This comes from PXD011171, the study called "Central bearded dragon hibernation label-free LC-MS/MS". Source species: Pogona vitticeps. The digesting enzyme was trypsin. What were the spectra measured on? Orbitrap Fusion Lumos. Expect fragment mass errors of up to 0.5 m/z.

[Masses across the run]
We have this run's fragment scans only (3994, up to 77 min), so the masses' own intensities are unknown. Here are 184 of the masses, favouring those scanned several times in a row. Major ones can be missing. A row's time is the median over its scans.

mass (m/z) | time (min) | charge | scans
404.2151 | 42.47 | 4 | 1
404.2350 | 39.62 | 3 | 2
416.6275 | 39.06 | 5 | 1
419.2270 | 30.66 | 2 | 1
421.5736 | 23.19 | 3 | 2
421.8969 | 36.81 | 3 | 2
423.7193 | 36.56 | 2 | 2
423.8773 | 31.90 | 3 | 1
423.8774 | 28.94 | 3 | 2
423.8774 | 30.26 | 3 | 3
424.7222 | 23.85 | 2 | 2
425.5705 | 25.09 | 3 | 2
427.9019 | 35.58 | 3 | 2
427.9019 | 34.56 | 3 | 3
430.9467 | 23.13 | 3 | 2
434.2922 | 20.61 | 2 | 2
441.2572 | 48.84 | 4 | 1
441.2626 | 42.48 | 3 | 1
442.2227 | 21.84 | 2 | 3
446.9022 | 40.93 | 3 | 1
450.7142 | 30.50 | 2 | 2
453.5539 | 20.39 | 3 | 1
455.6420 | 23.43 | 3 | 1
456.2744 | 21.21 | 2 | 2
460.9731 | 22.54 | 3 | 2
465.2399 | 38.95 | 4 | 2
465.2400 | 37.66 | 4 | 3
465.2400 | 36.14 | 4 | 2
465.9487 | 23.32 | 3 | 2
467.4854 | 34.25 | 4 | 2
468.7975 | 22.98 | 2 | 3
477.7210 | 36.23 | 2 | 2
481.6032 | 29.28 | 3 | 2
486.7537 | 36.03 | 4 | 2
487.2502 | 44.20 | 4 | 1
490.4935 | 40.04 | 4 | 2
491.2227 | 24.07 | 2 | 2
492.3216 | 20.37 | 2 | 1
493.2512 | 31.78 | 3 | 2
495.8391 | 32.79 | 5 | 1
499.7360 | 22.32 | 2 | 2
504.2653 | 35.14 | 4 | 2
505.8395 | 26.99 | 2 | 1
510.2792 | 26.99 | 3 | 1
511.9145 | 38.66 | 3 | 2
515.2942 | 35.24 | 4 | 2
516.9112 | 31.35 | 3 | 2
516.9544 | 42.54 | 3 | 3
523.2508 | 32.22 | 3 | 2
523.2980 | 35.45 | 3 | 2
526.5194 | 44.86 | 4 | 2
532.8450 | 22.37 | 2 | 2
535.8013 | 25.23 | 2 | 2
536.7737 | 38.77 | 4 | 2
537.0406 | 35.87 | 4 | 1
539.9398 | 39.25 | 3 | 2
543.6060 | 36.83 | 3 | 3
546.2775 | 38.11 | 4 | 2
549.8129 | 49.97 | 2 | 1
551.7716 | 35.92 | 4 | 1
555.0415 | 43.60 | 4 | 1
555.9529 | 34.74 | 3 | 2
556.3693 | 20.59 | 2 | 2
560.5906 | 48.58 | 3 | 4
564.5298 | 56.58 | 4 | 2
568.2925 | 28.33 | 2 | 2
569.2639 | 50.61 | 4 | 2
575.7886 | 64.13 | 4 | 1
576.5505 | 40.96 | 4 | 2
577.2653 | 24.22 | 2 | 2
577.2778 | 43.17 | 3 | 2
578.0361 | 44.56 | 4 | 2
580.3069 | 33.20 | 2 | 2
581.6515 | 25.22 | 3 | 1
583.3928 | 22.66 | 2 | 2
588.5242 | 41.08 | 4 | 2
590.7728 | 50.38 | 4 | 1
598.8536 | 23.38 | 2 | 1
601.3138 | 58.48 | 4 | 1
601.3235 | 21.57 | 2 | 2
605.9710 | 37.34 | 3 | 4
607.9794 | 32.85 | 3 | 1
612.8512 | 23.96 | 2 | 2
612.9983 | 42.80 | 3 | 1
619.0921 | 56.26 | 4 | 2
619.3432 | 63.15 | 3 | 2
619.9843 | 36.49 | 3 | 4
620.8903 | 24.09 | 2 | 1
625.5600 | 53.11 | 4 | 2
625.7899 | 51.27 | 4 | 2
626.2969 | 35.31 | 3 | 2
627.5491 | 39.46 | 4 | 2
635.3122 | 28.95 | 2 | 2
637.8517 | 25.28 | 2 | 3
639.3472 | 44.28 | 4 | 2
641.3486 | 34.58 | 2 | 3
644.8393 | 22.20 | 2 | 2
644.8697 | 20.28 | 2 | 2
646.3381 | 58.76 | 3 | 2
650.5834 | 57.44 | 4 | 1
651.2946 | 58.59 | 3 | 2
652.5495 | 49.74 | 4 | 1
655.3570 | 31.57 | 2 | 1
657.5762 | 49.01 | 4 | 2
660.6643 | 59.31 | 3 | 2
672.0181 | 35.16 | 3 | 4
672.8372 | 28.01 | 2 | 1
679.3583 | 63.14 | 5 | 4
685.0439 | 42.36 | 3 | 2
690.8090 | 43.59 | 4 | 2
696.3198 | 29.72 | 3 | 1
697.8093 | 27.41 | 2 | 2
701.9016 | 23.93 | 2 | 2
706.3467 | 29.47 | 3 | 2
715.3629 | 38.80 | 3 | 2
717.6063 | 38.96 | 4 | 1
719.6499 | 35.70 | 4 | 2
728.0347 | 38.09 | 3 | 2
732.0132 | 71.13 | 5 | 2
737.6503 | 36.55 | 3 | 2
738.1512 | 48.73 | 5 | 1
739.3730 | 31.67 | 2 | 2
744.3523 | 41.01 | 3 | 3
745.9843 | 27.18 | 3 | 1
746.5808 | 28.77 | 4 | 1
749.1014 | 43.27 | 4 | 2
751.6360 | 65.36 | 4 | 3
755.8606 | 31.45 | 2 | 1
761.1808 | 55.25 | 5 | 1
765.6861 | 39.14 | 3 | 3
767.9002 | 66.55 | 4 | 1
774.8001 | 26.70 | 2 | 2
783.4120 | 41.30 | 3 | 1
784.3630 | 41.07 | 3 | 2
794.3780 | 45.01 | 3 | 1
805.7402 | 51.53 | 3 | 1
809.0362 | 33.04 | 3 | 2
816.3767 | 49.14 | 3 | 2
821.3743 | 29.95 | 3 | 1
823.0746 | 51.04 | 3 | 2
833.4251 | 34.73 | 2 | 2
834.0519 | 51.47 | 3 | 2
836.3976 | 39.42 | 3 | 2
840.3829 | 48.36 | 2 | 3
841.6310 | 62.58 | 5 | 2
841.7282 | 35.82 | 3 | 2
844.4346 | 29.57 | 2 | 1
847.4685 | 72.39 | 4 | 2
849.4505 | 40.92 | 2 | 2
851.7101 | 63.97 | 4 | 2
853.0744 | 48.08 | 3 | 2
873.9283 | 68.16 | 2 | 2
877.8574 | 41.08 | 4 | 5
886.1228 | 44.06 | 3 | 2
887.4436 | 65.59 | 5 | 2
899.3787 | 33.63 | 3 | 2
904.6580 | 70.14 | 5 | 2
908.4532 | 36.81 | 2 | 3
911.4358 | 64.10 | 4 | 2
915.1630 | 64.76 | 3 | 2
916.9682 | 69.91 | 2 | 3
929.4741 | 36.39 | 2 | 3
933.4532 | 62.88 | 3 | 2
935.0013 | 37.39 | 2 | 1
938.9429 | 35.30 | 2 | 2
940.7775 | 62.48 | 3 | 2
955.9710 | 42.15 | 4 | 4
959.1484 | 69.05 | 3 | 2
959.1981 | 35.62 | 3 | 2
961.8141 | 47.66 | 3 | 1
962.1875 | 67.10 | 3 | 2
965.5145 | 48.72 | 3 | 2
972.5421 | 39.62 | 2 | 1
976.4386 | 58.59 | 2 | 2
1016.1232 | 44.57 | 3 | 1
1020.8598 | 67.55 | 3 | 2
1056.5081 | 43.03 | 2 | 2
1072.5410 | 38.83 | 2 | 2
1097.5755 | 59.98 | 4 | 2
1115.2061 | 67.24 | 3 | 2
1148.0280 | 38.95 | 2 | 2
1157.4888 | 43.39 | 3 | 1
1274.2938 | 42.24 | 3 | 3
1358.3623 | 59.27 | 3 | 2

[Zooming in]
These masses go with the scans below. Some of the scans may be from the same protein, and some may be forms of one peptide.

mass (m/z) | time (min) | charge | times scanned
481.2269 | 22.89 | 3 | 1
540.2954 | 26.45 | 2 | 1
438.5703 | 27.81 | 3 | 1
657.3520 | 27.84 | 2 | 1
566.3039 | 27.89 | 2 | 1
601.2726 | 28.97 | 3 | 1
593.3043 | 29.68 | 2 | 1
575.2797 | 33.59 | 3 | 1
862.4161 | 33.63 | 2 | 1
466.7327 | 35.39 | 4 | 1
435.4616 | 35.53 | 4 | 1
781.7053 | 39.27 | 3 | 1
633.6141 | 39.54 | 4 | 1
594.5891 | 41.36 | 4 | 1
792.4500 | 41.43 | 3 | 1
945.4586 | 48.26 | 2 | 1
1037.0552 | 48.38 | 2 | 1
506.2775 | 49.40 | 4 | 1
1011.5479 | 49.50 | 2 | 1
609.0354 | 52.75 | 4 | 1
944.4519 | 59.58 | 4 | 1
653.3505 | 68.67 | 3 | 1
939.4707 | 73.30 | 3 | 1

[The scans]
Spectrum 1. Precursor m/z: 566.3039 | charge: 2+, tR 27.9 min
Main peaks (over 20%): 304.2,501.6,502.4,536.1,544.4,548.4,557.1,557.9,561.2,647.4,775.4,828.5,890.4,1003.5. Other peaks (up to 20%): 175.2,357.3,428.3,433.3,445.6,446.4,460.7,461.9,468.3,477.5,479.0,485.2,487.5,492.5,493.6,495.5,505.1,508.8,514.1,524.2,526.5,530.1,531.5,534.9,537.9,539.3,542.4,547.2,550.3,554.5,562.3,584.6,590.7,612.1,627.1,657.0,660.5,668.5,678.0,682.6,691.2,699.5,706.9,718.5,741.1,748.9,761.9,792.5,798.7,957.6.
ID: KIDKVDEER (confidence 0.99)
From: Troponin I, cardiac muscle (TNNI3, A0ABM5EI20)
Fragment assignments:
y7 890.4
y8 1003.5
precursor-18^2+ 557.1
y4 548.4
y6 775.4
y5 647.4
y2 304.2
b7 828.5
y3 433.3
b6 699.5
y1 175.2
b3 357.3
b8 957.6

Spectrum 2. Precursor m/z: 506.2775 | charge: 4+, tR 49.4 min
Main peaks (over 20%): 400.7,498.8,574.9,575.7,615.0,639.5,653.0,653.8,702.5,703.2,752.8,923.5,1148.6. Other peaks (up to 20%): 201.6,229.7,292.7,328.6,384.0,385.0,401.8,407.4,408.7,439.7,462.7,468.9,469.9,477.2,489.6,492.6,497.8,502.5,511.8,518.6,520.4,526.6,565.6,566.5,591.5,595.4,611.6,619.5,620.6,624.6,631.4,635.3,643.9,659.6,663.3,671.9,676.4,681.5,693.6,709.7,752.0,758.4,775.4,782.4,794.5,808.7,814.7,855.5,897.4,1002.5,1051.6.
ID: YQDLVVGVPKEIYKNEK (confidence 0.99)
From: proton-translocating NAD(P)(+) transhydrogenase (LOC110077267, A0A6J0TE31)
Fragment assignments:
y9^2+ 574.9
y11^2+ 653.0
y12^2+ 702.5
b11^2+ 615.0
y9 1148.6
y7 923.5
y13^2+ 752.0
b4 520.4
b5 619.5
b3 407.4
y12^3+ 468.9
y5 681.5
y8^2+ 526.6
y6 794.5
y10^2+ 624.6
y12-18^2+ 693.6
b7 775.4
y4 518.6
a5 591.5
y8 1051.6
b5 13C 620.6
y9^3+ 384.0

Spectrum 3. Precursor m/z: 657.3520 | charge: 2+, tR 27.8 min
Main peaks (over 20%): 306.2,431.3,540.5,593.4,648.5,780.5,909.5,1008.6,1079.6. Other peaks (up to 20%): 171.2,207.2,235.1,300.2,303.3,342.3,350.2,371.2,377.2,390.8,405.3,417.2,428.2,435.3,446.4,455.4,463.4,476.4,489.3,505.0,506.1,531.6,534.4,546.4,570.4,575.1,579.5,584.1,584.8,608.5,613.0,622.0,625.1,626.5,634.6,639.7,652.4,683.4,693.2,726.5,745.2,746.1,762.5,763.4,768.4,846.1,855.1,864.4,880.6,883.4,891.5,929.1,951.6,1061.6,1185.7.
ID: AYAVEPHDKRK (confidence 0.99)
From: Troponin I, cardiac muscle (TNNI3, A0ABM5EI20)
Fragment assignments:
y6 780.5
y7 909.5
b3 306.2
y9^2+ 540.5
y9 1079.6
precursor-18^2+ 648.5
y3 431.3
y8 1008.6
b8 883.4
y6^2+ 390.8
b2 235.1
y8^2+ 505.0
y10^2+ 622.0
a2 207.2
b4 405.3
y7-18^2+ 446.4
a4 377.2
y7-18 891.5
b5 534.4
y7^2+ 455.4
y2 303.3
y6-18 762.5
y4 546.4
y5 683.4
y9-18 1061.6
y5^2+ 342.3
b7 768.4

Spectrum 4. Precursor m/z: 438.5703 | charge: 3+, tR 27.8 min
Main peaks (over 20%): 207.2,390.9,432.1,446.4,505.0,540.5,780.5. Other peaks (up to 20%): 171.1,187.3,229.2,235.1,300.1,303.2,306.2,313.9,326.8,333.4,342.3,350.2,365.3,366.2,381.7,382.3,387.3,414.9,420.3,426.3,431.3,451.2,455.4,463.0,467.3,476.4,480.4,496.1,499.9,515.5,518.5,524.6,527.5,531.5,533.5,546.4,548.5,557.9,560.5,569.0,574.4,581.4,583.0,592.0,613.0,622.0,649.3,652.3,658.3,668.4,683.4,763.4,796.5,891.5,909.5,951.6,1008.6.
The same neutral mass as scan 3, at another charge and at about the same time. Shared peaks include that scan's y6, y6^2+, y7, y7^2+, y8, y8^2+, y9^2+ and y10^2+.
ID: AYAVEPHDKRK (confidence 0.99)
From: Troponin I, cardiac muscle (TNNI3, A0ABM5EI20)
Fragment assignments:
y9^2+ 540.5
y6^2+ 390.9
a2 207.2
y6 780.5
y7-18^2+ 446.4
y8^2+ 505.0
y10^2+ 622.0
b2 235.1
y3 431.3
y7^2+ 455.4
y9-18^2+ 531.5
y7 909.5
y5^2+ 342.3
y4 546.4
y5 683.4
y2 303.2
y6-17 763.4
b3 306.2
y7-18 891.5
y8 1008.6

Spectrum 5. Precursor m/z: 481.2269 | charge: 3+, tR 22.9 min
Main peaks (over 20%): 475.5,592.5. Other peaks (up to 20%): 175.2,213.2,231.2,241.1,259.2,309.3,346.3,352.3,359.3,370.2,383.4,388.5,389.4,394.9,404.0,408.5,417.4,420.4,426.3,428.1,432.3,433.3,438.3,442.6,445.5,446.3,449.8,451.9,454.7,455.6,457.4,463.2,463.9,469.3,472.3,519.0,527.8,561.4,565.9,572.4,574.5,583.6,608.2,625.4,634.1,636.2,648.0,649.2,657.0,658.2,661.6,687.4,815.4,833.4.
ID: EEEEHAREKER (confidence 0.99)
From: Troponin I, cardiac muscle (TNNI3, A0ABM5EI20)
Fragment assignments:
precursor-18^3+ 475.5
y9^2+ 592.5
y7^2+ 463.2
y8^2+ 527.8
y6^2+ 394.9
y10^2+ 657.0
y10-18^2+ 648.0
y5^2+ 359.3
b2-18 241.1
a2 231.2
y10^3+ 438.3

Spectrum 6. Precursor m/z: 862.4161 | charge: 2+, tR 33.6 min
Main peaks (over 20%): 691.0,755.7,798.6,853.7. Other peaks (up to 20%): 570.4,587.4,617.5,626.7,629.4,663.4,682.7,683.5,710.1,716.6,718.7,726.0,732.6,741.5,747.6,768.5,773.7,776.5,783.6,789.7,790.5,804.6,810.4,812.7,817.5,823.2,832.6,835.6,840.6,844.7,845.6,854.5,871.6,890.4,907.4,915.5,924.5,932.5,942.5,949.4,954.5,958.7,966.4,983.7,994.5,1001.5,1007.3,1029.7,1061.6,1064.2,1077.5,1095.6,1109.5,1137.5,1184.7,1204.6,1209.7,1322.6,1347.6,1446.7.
ID: VDEERYDTEARVNK (confidence 0.99)
From: Troponin I, cardiac muscle (TNNI3, A0ABM5EI20)
Fragment assignments:
precursor-18^2+ 853.7
y12^2+ 755.7
y11^2+ 691.0
b7 907.4
b13^2+ 789.7
y7 817.5
b9 1137.5
y10^2+ 626.7
y5 587.4
y9 1095.6
y8 932.5
b11-17 1347.6
y8-17 915.5
a9 1109.5
b5 629.4

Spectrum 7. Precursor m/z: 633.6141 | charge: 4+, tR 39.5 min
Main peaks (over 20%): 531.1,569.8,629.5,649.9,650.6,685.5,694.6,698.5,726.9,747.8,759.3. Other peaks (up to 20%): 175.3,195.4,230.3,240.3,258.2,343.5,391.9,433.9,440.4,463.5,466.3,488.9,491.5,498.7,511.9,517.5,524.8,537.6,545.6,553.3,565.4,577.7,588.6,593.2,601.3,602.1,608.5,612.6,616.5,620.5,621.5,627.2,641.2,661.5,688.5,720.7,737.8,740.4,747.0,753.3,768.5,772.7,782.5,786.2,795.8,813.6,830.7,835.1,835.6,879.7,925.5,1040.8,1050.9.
ID: QEPPPPKPAPPPPPPPAAARPLRR (confidence 0.99)
From: Troponin I, cardiac muscle (TNNI3, A0ABM5EI20)
Fragment assignments:
y15^3+ or b5-18 531.1
y13^2+ 698.5
y21^3+ 726.9
y12^2+ 649.9
y13^3+ 466.3
y15^2+ 795.8
y14^3+ 498.7
y14^2+ 747.0
y17^2+ 879.7
b9-17 925.5
y11^2+ 601.3
y6 768.5
b2 258.2
y1 175.3
y20^2+ 1040.8

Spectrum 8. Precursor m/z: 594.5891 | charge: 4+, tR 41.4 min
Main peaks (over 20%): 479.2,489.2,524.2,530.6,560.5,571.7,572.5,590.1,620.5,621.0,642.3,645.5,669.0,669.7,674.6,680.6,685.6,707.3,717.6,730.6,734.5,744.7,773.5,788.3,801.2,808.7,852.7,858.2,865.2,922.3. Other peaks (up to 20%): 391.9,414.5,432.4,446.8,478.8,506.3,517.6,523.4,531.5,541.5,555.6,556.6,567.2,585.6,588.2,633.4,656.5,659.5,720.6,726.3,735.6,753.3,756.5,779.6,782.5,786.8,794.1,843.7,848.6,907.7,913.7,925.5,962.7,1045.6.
Compared with scan 7, this peptide measures about 156.10 Da lighter. Moved by the same mass, divided by the ion's charge: that scan's y12^2+ to 571.7 (y11^2+ here), y13^2+ to 620.5 (y12^2+ here), y14^2+ to 669.0 (y13^2+ here), y15^2+ to 717.6 (y14^2+ here), y20^2+ to 962.7 (y19^2+ here).
ID: QEPPPPKPAPPPPPPPAAARPLR (confidence 0.99)
From: Troponin I, cardiac muscle (TNNI3, A0ABM5EI20)
Fragment assignments:
y19^3+ 642.3
precursor-18^4+ 590.1
y20^3+ 674.6
y11^2+ 571.7
y14^2+ 717.6
y13^2+ 669.0
y12^2+ 620.5
b9-17 925.5
y4-18 or y10^2+ 523.4
y4 541.5
y10 1045.6
y19^2+ 962.7

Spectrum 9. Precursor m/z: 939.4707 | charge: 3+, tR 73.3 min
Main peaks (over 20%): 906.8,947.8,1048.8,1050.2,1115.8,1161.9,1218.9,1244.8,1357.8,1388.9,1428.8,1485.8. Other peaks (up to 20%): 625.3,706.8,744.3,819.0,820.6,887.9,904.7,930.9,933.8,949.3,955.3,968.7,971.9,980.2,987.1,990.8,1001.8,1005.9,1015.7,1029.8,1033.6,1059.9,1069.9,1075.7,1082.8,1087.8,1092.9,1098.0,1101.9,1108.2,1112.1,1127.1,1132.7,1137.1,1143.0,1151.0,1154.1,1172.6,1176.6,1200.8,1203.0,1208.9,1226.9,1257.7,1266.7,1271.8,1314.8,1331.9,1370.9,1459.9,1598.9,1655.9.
ID: YLTEHC[+57.0215]TPLELAGLGLTELQELC[+57.0215]R (confidence 0.90)
From: Troponin I, cardiac muscle (TNNI3, A0ABM5EI20)
Fragment assignments:
y10 1218.9
y8 1048.8
b10 1244.8
y12 1388.9
y9 1161.9
b13 1485.8
y7 or y17-18^2+ 947.8
b11 1357.8
b9 1115.8
b12 1428.8
y13 1459.9
y10-18 1200.8
y11 1331.9
b14 1598.9
b15 1655.9
precursor-18^3+ 933.8
y11-17 1314.8

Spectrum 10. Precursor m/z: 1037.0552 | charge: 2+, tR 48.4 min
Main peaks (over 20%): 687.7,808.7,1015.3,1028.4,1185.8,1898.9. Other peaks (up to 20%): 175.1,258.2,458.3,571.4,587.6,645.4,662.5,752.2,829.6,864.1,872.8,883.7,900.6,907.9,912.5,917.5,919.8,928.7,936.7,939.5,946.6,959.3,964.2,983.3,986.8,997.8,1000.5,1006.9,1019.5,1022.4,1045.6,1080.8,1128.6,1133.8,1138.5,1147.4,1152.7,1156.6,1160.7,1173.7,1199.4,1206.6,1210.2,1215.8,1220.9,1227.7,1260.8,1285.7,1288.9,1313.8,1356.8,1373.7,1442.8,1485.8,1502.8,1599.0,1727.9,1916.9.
ID: TVQELEAEKQAAISPFRR (confidence 0.99)
From: proton-translocating NAD(P)(+) transhydrogenase (LOC110077267, A0A6J0TE31)
Fragment assignments:
y12^2+ 687.7
b17 1898.9
y14^2+ 808.7
b10 1156.6
b8 or y8-17 900.6
y10 1173.7
y10^2+ 587.6
y13-17 1485.8
y12-17 1356.8
y11-17 1285.7
y1 175.1
y5-17 645.4
y9 1045.6
y8 917.5
y17^2+ 986.8
y14-17 1599.0
y7-17 829.6
b10-18 1138.5
b4 458.3
b5 571.4
y13 1502.8
y15^2+ 872.8
y5 662.5
a10 1128.6
y12 1373.7
b11 1227.7
a9 1000.5
y15-17 1727.9
y15-18^2+ 864.1
y13^2+ 752.2

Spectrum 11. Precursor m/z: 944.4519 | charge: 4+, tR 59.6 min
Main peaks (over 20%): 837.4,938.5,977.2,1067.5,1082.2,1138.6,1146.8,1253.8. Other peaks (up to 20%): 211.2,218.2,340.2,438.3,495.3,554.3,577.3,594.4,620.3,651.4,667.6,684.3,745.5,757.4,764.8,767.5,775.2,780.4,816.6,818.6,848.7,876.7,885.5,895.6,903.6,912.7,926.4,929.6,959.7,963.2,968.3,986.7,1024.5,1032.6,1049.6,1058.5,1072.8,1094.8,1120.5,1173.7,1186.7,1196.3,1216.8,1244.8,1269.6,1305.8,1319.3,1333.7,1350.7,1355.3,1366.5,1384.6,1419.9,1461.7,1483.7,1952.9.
ID: GFDTRPAALEQFKSFGAEPLEVDMAETGEGVGGYAK (confidence 0.99)
From: proton-translocating NAD(P)(+) transhydrogenase (LOC110077267, A0A6J0TE31)
Fragment assignments:
b18^2+ 977.2
b23^2+ 1253.8
b21^2+ 1146.8
y9 837.4
y10 938.5
y11 1067.5
b20^2+ 1082.2
y12 1138.6
b12 1333.7
y7 651.4
y14 1384.6
y5 495.3
b11 1186.7
b18-18^2+ or y19-17^2+ 968.3
b17^2+ 912.7
b10 1058.5
b22^2+ 1196.3
b24^2+ 1319.3
b9 929.6
y13 1269.6
y8 780.4
y11-18 1049.6
y15 1483.7
y12-18 1120.5
b8 816.6
b15^2+ 848.7
y4 438.3
a12 1305.8
b13 1461.7
y6 594.4
y14-18 1366.5
b18 1952.9
y2 218.2
b7 745.5

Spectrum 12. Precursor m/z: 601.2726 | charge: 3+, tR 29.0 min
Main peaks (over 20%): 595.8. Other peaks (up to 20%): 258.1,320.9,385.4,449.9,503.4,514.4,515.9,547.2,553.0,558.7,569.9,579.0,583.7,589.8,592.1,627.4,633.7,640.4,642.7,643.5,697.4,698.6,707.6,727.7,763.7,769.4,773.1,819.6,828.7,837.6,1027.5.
ID: QEMEKEEEEHAREK (confidence 0.99)
From: Troponin I, cardiac muscle (TNNI3, A0ABM5EI20)
Fragment assignments:
y12^2+ 773.1
y11^2+ 707.6
y13^2+ 837.6
y9^2+ 579.0
y10^2+ 642.7
y5 640.4
y12^3+ 515.9
y4 503.4
y8 1027.5

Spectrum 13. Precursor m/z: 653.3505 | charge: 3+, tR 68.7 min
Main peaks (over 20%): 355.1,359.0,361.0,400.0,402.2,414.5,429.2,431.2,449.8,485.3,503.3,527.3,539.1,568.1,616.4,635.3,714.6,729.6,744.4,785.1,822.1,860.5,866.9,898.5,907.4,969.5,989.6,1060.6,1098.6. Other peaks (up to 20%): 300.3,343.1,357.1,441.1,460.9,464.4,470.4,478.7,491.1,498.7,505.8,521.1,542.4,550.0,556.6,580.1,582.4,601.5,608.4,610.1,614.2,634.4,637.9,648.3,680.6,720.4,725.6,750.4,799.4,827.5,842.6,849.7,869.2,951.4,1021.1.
ID: NADKVGIEAAEMLLTNLR (confidence 0.99)
From: RNA 3'-terminal phosphate cyclase (RTCA, A0A6J0T721)
Fragment assignments:
y5 616.4
y6 729.6
y4 503.3
y7 860.5
b11 1098.6
b9^2+ 449.8
y8 989.6
b8^2+ 414.5
b10^2+ or y4-18 485.3
b4 429.2
y3 402.2
b9 898.5
y9 1060.6
b10 969.5
b11^2+ 550.0
b8 827.5
a8 799.4

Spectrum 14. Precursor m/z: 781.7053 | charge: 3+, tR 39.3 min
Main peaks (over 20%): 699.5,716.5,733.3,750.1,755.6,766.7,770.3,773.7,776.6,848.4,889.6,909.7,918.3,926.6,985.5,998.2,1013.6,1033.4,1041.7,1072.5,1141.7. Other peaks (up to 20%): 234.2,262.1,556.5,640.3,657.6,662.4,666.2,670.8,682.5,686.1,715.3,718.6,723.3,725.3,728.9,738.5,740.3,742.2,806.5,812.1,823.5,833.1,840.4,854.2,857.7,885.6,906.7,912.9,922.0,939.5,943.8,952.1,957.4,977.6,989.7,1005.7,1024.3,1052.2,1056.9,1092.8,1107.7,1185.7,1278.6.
ID: C[+57.0215]TSC[+57.0215]GNVTANHKSPIC[+57.0215]PALAGK (confidence 0.90)
From: NAD-dependent protein deacylase sirtuin-5, mitochondrial (SIRT5, A0A6J0U4U5)
Fragment assignments:
y20^2+ 1041.7
y18^2+ 918.3
y19^2+ 998.2
y10 1013.6
y9 926.6
y7 716.5
y17^2+ 889.6
y11 1141.7
y6 556.5
b2 262.1
y12^2+ 640.3
a2 234.2
b16-18^2+ 885.6
y12 1278.6

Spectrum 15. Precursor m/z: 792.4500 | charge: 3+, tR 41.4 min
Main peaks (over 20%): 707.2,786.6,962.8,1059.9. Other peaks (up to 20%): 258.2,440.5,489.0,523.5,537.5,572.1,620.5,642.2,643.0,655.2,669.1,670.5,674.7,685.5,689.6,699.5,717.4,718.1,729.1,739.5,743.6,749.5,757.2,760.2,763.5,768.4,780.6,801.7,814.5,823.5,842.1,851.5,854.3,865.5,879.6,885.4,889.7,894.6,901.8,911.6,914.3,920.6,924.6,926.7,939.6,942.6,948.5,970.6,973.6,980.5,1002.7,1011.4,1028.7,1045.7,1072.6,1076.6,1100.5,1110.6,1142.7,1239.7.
Same neutral mass as scan 8, in a different charge state and at about the same time. The peaks in common include scan 8's y10, y12^2+, y14^2+, y19^2+, y19^3+ and y20^3+.
ID: QEPPPPKPAPPPPPPPAAARPLR (confidence 0.99)
From: Troponin I, cardiac muscle (TNNI3, A0ABM5EI20)
Fragment assignments:
y21^3+ 707.2
precursor-18^3+ 786.6
y21^2+ 1059.9
y19^2+ 962.8
y19^3+ 642.2
y20^2+ 1011.4
y10 1045.7
y20^3+ 674.7
y16^2+ 801.7
y14^2+ 717.4
y18^2+ 914.3
y9 948.5
y12^2+ 620.5
y11 1142.7
b9 942.6
y12 1239.7
y17^2+ 865.5
y8 851.5
b2 258.2

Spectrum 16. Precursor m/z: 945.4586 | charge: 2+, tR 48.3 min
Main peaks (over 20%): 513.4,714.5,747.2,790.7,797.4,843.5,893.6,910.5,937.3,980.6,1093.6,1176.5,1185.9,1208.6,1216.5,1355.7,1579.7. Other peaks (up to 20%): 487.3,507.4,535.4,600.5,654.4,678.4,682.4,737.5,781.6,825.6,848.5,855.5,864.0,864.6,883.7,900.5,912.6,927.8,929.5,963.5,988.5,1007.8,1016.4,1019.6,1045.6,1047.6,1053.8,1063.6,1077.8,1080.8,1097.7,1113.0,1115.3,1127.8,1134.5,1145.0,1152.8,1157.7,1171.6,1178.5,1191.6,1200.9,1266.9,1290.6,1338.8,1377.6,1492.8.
ID: unassigned

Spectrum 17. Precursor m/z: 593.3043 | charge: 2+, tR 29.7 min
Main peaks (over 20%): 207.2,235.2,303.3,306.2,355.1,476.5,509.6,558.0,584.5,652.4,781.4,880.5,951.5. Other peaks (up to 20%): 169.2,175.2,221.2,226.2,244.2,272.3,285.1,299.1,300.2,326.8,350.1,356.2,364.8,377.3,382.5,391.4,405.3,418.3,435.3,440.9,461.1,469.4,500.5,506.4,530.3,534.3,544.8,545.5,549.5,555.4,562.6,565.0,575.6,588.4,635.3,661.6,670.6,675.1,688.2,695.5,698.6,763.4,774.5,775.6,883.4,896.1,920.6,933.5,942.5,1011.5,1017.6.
Against scan 4, this peptide measures about 128.10 Da lighter. Shared peaks include that scan's b2 and b3. Shifted by that mass: that scan's y2 to 175.2 (y1 here), y3 to 303.3 (y2 here), y4 to 418.3 (y3 here), y5 to 555.4 (y4 here), y6 to 652.4 (y5 here).
ID: AYAVEPHDKR (confidence 0.99)
From: Troponin I, cardiac muscle (TNNI3, A0ABM5EI20)
Fragment assignments:
y5 652.4
y8 951.5
y6 781.4
y2 303.3
y8^2+ 476.5
y7 880.5
b3 306.2
precursor-18^2+ 584.5
b2 235.2
a2 207.2
y9^2+ 558.0
b8 883.4
y7^2+ 440.9
y5^2+ 326.8
b4 405.3
y6-18 763.4
y6-18^2+ 382.5
a4 377.3
b5 534.3
y1 175.2
y4 555.4
b9 1011.5
y3 418.3
y5-17 635.3
y8-18 933.5
y6^2+ 391.4

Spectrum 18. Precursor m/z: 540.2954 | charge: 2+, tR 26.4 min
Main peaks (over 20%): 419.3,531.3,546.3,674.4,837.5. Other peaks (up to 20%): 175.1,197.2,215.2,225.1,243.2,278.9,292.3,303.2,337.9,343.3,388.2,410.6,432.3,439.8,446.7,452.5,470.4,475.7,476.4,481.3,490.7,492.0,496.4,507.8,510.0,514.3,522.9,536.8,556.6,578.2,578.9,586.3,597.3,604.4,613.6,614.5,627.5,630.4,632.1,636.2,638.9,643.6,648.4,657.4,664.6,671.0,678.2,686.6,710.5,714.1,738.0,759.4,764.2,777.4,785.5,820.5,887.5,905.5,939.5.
ID: EIYKNEKR (confidence 0.99)
From: proton-translocating NAD(P)(+) transhydrogenase (LOC110077267, A0A6J0TE31)
Fragment assignments:
precursor-18^2+ 531.3
y6 837.5
y6^2+ 419.3
y5 674.4
y4 546.3
a2 215.2
y2 303.2
y1 175.1
b2 243.2
b6 777.4
b6-18 759.4
y3 432.3
b7-18 887.5
b7 905.5
y6-17 820.5
y5-17 657.4
b5-18 630.4
b5 648.4
b2-18 225.1
b3-18 388.2

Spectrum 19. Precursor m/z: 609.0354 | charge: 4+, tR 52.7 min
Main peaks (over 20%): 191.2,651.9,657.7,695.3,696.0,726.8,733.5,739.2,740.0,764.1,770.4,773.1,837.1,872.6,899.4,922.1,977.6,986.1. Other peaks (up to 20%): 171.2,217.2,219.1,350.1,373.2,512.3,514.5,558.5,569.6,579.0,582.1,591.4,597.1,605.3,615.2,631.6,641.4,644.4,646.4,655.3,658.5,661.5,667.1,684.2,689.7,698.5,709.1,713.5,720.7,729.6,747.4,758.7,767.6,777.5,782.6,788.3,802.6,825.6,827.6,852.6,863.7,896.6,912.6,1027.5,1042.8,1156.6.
ID: SMMLQVAKQEMEKEEEEHAR (confidence 0.99)
From: Troponin I, cardiac muscle (TNNI3, A0ABM5EI20)
Fragment assignments:
y18^3+ 739.2
y15^2+ 922.1
y14^2+ 872.6
y16^2+ 986.1
y7 899.4
y16^3+ 657.7
a2 191.2
y13^2+ 837.1
y12^2+ 773.1
y6 770.4
y15^3+ 615.2
y8^2+ 514.5
y5 641.4
y11^2+ 709.1
y10^2+ 644.4
b2 219.1
y14^3+ 582.1
y17^2+ 1042.8
y8 1027.5
y13^3+ 558.5
y9^2+ 579.0
y4 512.3
b5 591.4
y9 1156.6
b3 350.1

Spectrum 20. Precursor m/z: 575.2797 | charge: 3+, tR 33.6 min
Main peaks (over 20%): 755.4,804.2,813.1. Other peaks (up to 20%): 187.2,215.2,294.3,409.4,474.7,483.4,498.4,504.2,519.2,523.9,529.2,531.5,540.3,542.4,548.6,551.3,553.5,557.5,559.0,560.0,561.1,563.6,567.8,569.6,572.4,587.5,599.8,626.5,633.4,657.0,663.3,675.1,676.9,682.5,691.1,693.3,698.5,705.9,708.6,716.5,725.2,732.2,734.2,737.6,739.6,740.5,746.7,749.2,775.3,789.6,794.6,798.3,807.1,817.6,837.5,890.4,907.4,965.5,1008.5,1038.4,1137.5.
Same neutral mass as scan 6, at another charge and at about the same time. Shared peaks include that scan's b7, b9, b13^2+, y5, y7, y10^2+, y11^2+ and y12^2+.
ID: VDEERYDTEARVNK (confidence 0.99)
From: Troponin I, cardiac muscle (TNNI3, A0ABM5EI20)
Fragment assignments:
y13^2+ 813.1
y12^2+ 755.4
y13-18^2+ 804.2
b13^2+ 789.6
y11^2+ 691.1
y12-18^2+ 746.7
b7 907.4
y12^3+ 504.2
y7^2+ 409.4
y5 587.5
b2 215.2
y7 817.6
y6 716.5
b9 1137.5
y5^2+ 294.3
y10^2+ 626.5
a2 187.2
y9^2+ 548.6
b8 1008.5

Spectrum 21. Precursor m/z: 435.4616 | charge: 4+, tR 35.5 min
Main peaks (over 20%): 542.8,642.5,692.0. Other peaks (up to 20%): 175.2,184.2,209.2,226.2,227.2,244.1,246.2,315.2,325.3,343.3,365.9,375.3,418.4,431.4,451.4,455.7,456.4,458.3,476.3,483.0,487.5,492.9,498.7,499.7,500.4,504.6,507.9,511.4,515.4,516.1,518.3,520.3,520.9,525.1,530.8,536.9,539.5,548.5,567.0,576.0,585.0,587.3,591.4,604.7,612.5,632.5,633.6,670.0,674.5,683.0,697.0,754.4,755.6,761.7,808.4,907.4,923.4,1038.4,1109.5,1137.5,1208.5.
ID: IDKVDEERYDTEAR (confidence 0.99)
From: Troponin I, cardiac muscle (TNNI3, A0ABM5EI20)
Fragment assignments:
y11^2+ 692.0
y10^2+ 642.5
y13^3+ 542.8
y9^2+ 585.0
y12^3+ 504.6
y13-18^3+ 536.9
y2 246.2
b12^3+ or y12-17^3+ 498.7
y8^2+ 520.3
y4 476.3
y6 754.4
y1 175.2
y3 375.3
y4-18 458.3
b10^2+ 632.5
y6 13C 755.6

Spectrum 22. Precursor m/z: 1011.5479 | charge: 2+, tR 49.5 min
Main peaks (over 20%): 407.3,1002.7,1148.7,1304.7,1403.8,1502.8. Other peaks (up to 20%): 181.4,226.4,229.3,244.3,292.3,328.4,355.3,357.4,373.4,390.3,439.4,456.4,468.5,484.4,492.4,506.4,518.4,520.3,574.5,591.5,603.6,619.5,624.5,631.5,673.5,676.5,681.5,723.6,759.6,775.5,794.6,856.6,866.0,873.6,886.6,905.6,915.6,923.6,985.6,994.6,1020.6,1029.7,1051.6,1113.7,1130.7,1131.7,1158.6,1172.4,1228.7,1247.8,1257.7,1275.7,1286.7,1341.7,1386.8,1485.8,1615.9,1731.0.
The same neutral mass as scan 2, at another charge and at about the same time. Recurring here: that scan's b7, y4, y5, y6, y7, y8, y9 and y10^2+.
ID: YQDLVVGVPKEIYKNEK (confidence 0.99)
From: proton-translocating NAD(P)(+) transhydrogenase (LOC110077267, A0A6J0TE31)
Fragment assignments:
y9 1148.7
y11 1304.7
y12 1403.8
b3 407.3
y13 1502.8
precursor-18^2+ 1002.7
b2 292.3
y5 681.5
b4 520.3
y9-18 1130.7
y3 390.3
y15 1731.0
a4 492.4
y4 518.4
y10 1247.8
y6 794.6
b5 619.5
a5 591.5
y7 923.6
y12-17 1386.8
b7 775.5
b12 1341.7
b8-18 856.6
b11 1228.7
y7-18 905.6
y8 1051.6
y3-17 373.4
y10^2+ 624.5

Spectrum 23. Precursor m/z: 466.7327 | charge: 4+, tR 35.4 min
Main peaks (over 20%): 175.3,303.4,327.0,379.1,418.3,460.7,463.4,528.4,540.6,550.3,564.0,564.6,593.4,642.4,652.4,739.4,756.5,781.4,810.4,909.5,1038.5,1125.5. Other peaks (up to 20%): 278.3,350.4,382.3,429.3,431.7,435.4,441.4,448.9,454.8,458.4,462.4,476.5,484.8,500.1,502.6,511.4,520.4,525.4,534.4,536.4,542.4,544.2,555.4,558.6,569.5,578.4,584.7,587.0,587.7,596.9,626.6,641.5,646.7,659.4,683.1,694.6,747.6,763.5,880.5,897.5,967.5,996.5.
Relative to scan 17, this peptide measures about 678.31 Da heavier. Recurring here: that scan's y2, y3, y4, y5, y5^2+, y6, y7 and y8^2+.
ID: SSANYRAYAVEPHDKR (confidence 0.99)
From: Troponin I, cardiac muscle (TNNI3, A0ABM5EI20)
Fragment assignments:
y5^2+ 327.0
y5 652.4
y10^2+ 593.4
y13^3+ 540.6
y2 303.4
y14^3+ or b15^3+ 564.0
y3 418.3
y6 781.4
y12^3+ 502.6
y4 555.4
precursor-18^4+ 462.4
y7 880.5
b10^2+ 542.4
y8^2+ 476.5
y4^2+ 278.3
y6-18 763.5

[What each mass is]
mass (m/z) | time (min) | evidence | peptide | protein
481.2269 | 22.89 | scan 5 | EEEEHAREKER | TNNI3
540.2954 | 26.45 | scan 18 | EIYKNEKR | proton-translocating NAD(P)(+) transhydrogenase (A0A6J0TE31)
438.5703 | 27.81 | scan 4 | AYAVEPHDKRK | TNNI3
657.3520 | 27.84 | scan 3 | AYAVEPHDKRK | TNNI3
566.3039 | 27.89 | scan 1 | KIDKVDEER | TNNI3
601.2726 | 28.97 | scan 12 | QEMEKEEEEHAREK | TNNI3
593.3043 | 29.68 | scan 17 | AYAVEPHDKR | TNNI3
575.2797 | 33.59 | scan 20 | VDEERYDTEARVNK | TNNI3
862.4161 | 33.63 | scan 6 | VDEERYDTEARVNK | TNNI3
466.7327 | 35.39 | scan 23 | SSANYRAYAVEPHDKR | TNNI3
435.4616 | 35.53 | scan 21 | IDKVDEERYDTEAR | TNNI3
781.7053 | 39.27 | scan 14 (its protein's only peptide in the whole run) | C[+57.0215]TSC[+57.0215]GNVTANHKSPIC[+57.0215]PALAGK | SIRT5 (rests on one peptide)
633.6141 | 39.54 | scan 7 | QEPPPPKPAPPPPPPPAAARPLRR | TNNI3
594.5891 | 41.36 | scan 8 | QEPPPPKPAPPPPPPPAAARPLR | TNNI3
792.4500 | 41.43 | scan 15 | QEPPPPKPAPPPPPPPAAARPLR | TNNI3
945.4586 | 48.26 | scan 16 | unassigned | -
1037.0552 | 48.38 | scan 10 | TVQELEAEKQAAISPFRR | proton-translocating NAD(P)(+) transhydrogenase (A0A6J0TE31)
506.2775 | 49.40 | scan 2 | YQDLVVGVPKEIYKNEK | proton-translocating NAD(P)(+) transhydrogenase (A0A6J0TE31)
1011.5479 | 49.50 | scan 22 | YQDLVVGVPKEIYKNEK | proton-translocating NAD(P)(+) transhydrogenase (A0A6J0TE31)
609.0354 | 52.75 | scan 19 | SMMLQVAKQEMEKEEEEHAR | TNNI3
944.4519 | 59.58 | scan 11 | GFDTRPAALEQFKSFGAEPLEVDMAETGEGVGGYAK | proton-translocating NAD(P)(+) transhydrogenase (A0A6J0TE31)
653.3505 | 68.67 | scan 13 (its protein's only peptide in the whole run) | NADKVGIEAAEMLLTNLR | RTCA (rests on one peptide)
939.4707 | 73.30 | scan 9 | YLTEHC[+57.0215]TPLELAGLGLTELQELC[+57.0215]R | TNNI3

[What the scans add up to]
- Scans 1, 3, 4, 5, 6, 7, 8, 9, 12, 15, 17, 19, 20, 21 and 23: 12 peptides of Troponin I, cardiac muscle (TNNI3, A0ABM5EI20). These scans cover residues 31-54, 56-72, 85-132 and 137-154 of its 250 residues.
- Scans 2, 10, 11, 18 and 22: 4 peptides of proton-translocating NAD(P)(+) transhydrogenase (LOC110077267, A0A6J0TE31). These scans cover residues 50-67, 251-286 and 450-467 of its 1083 residues.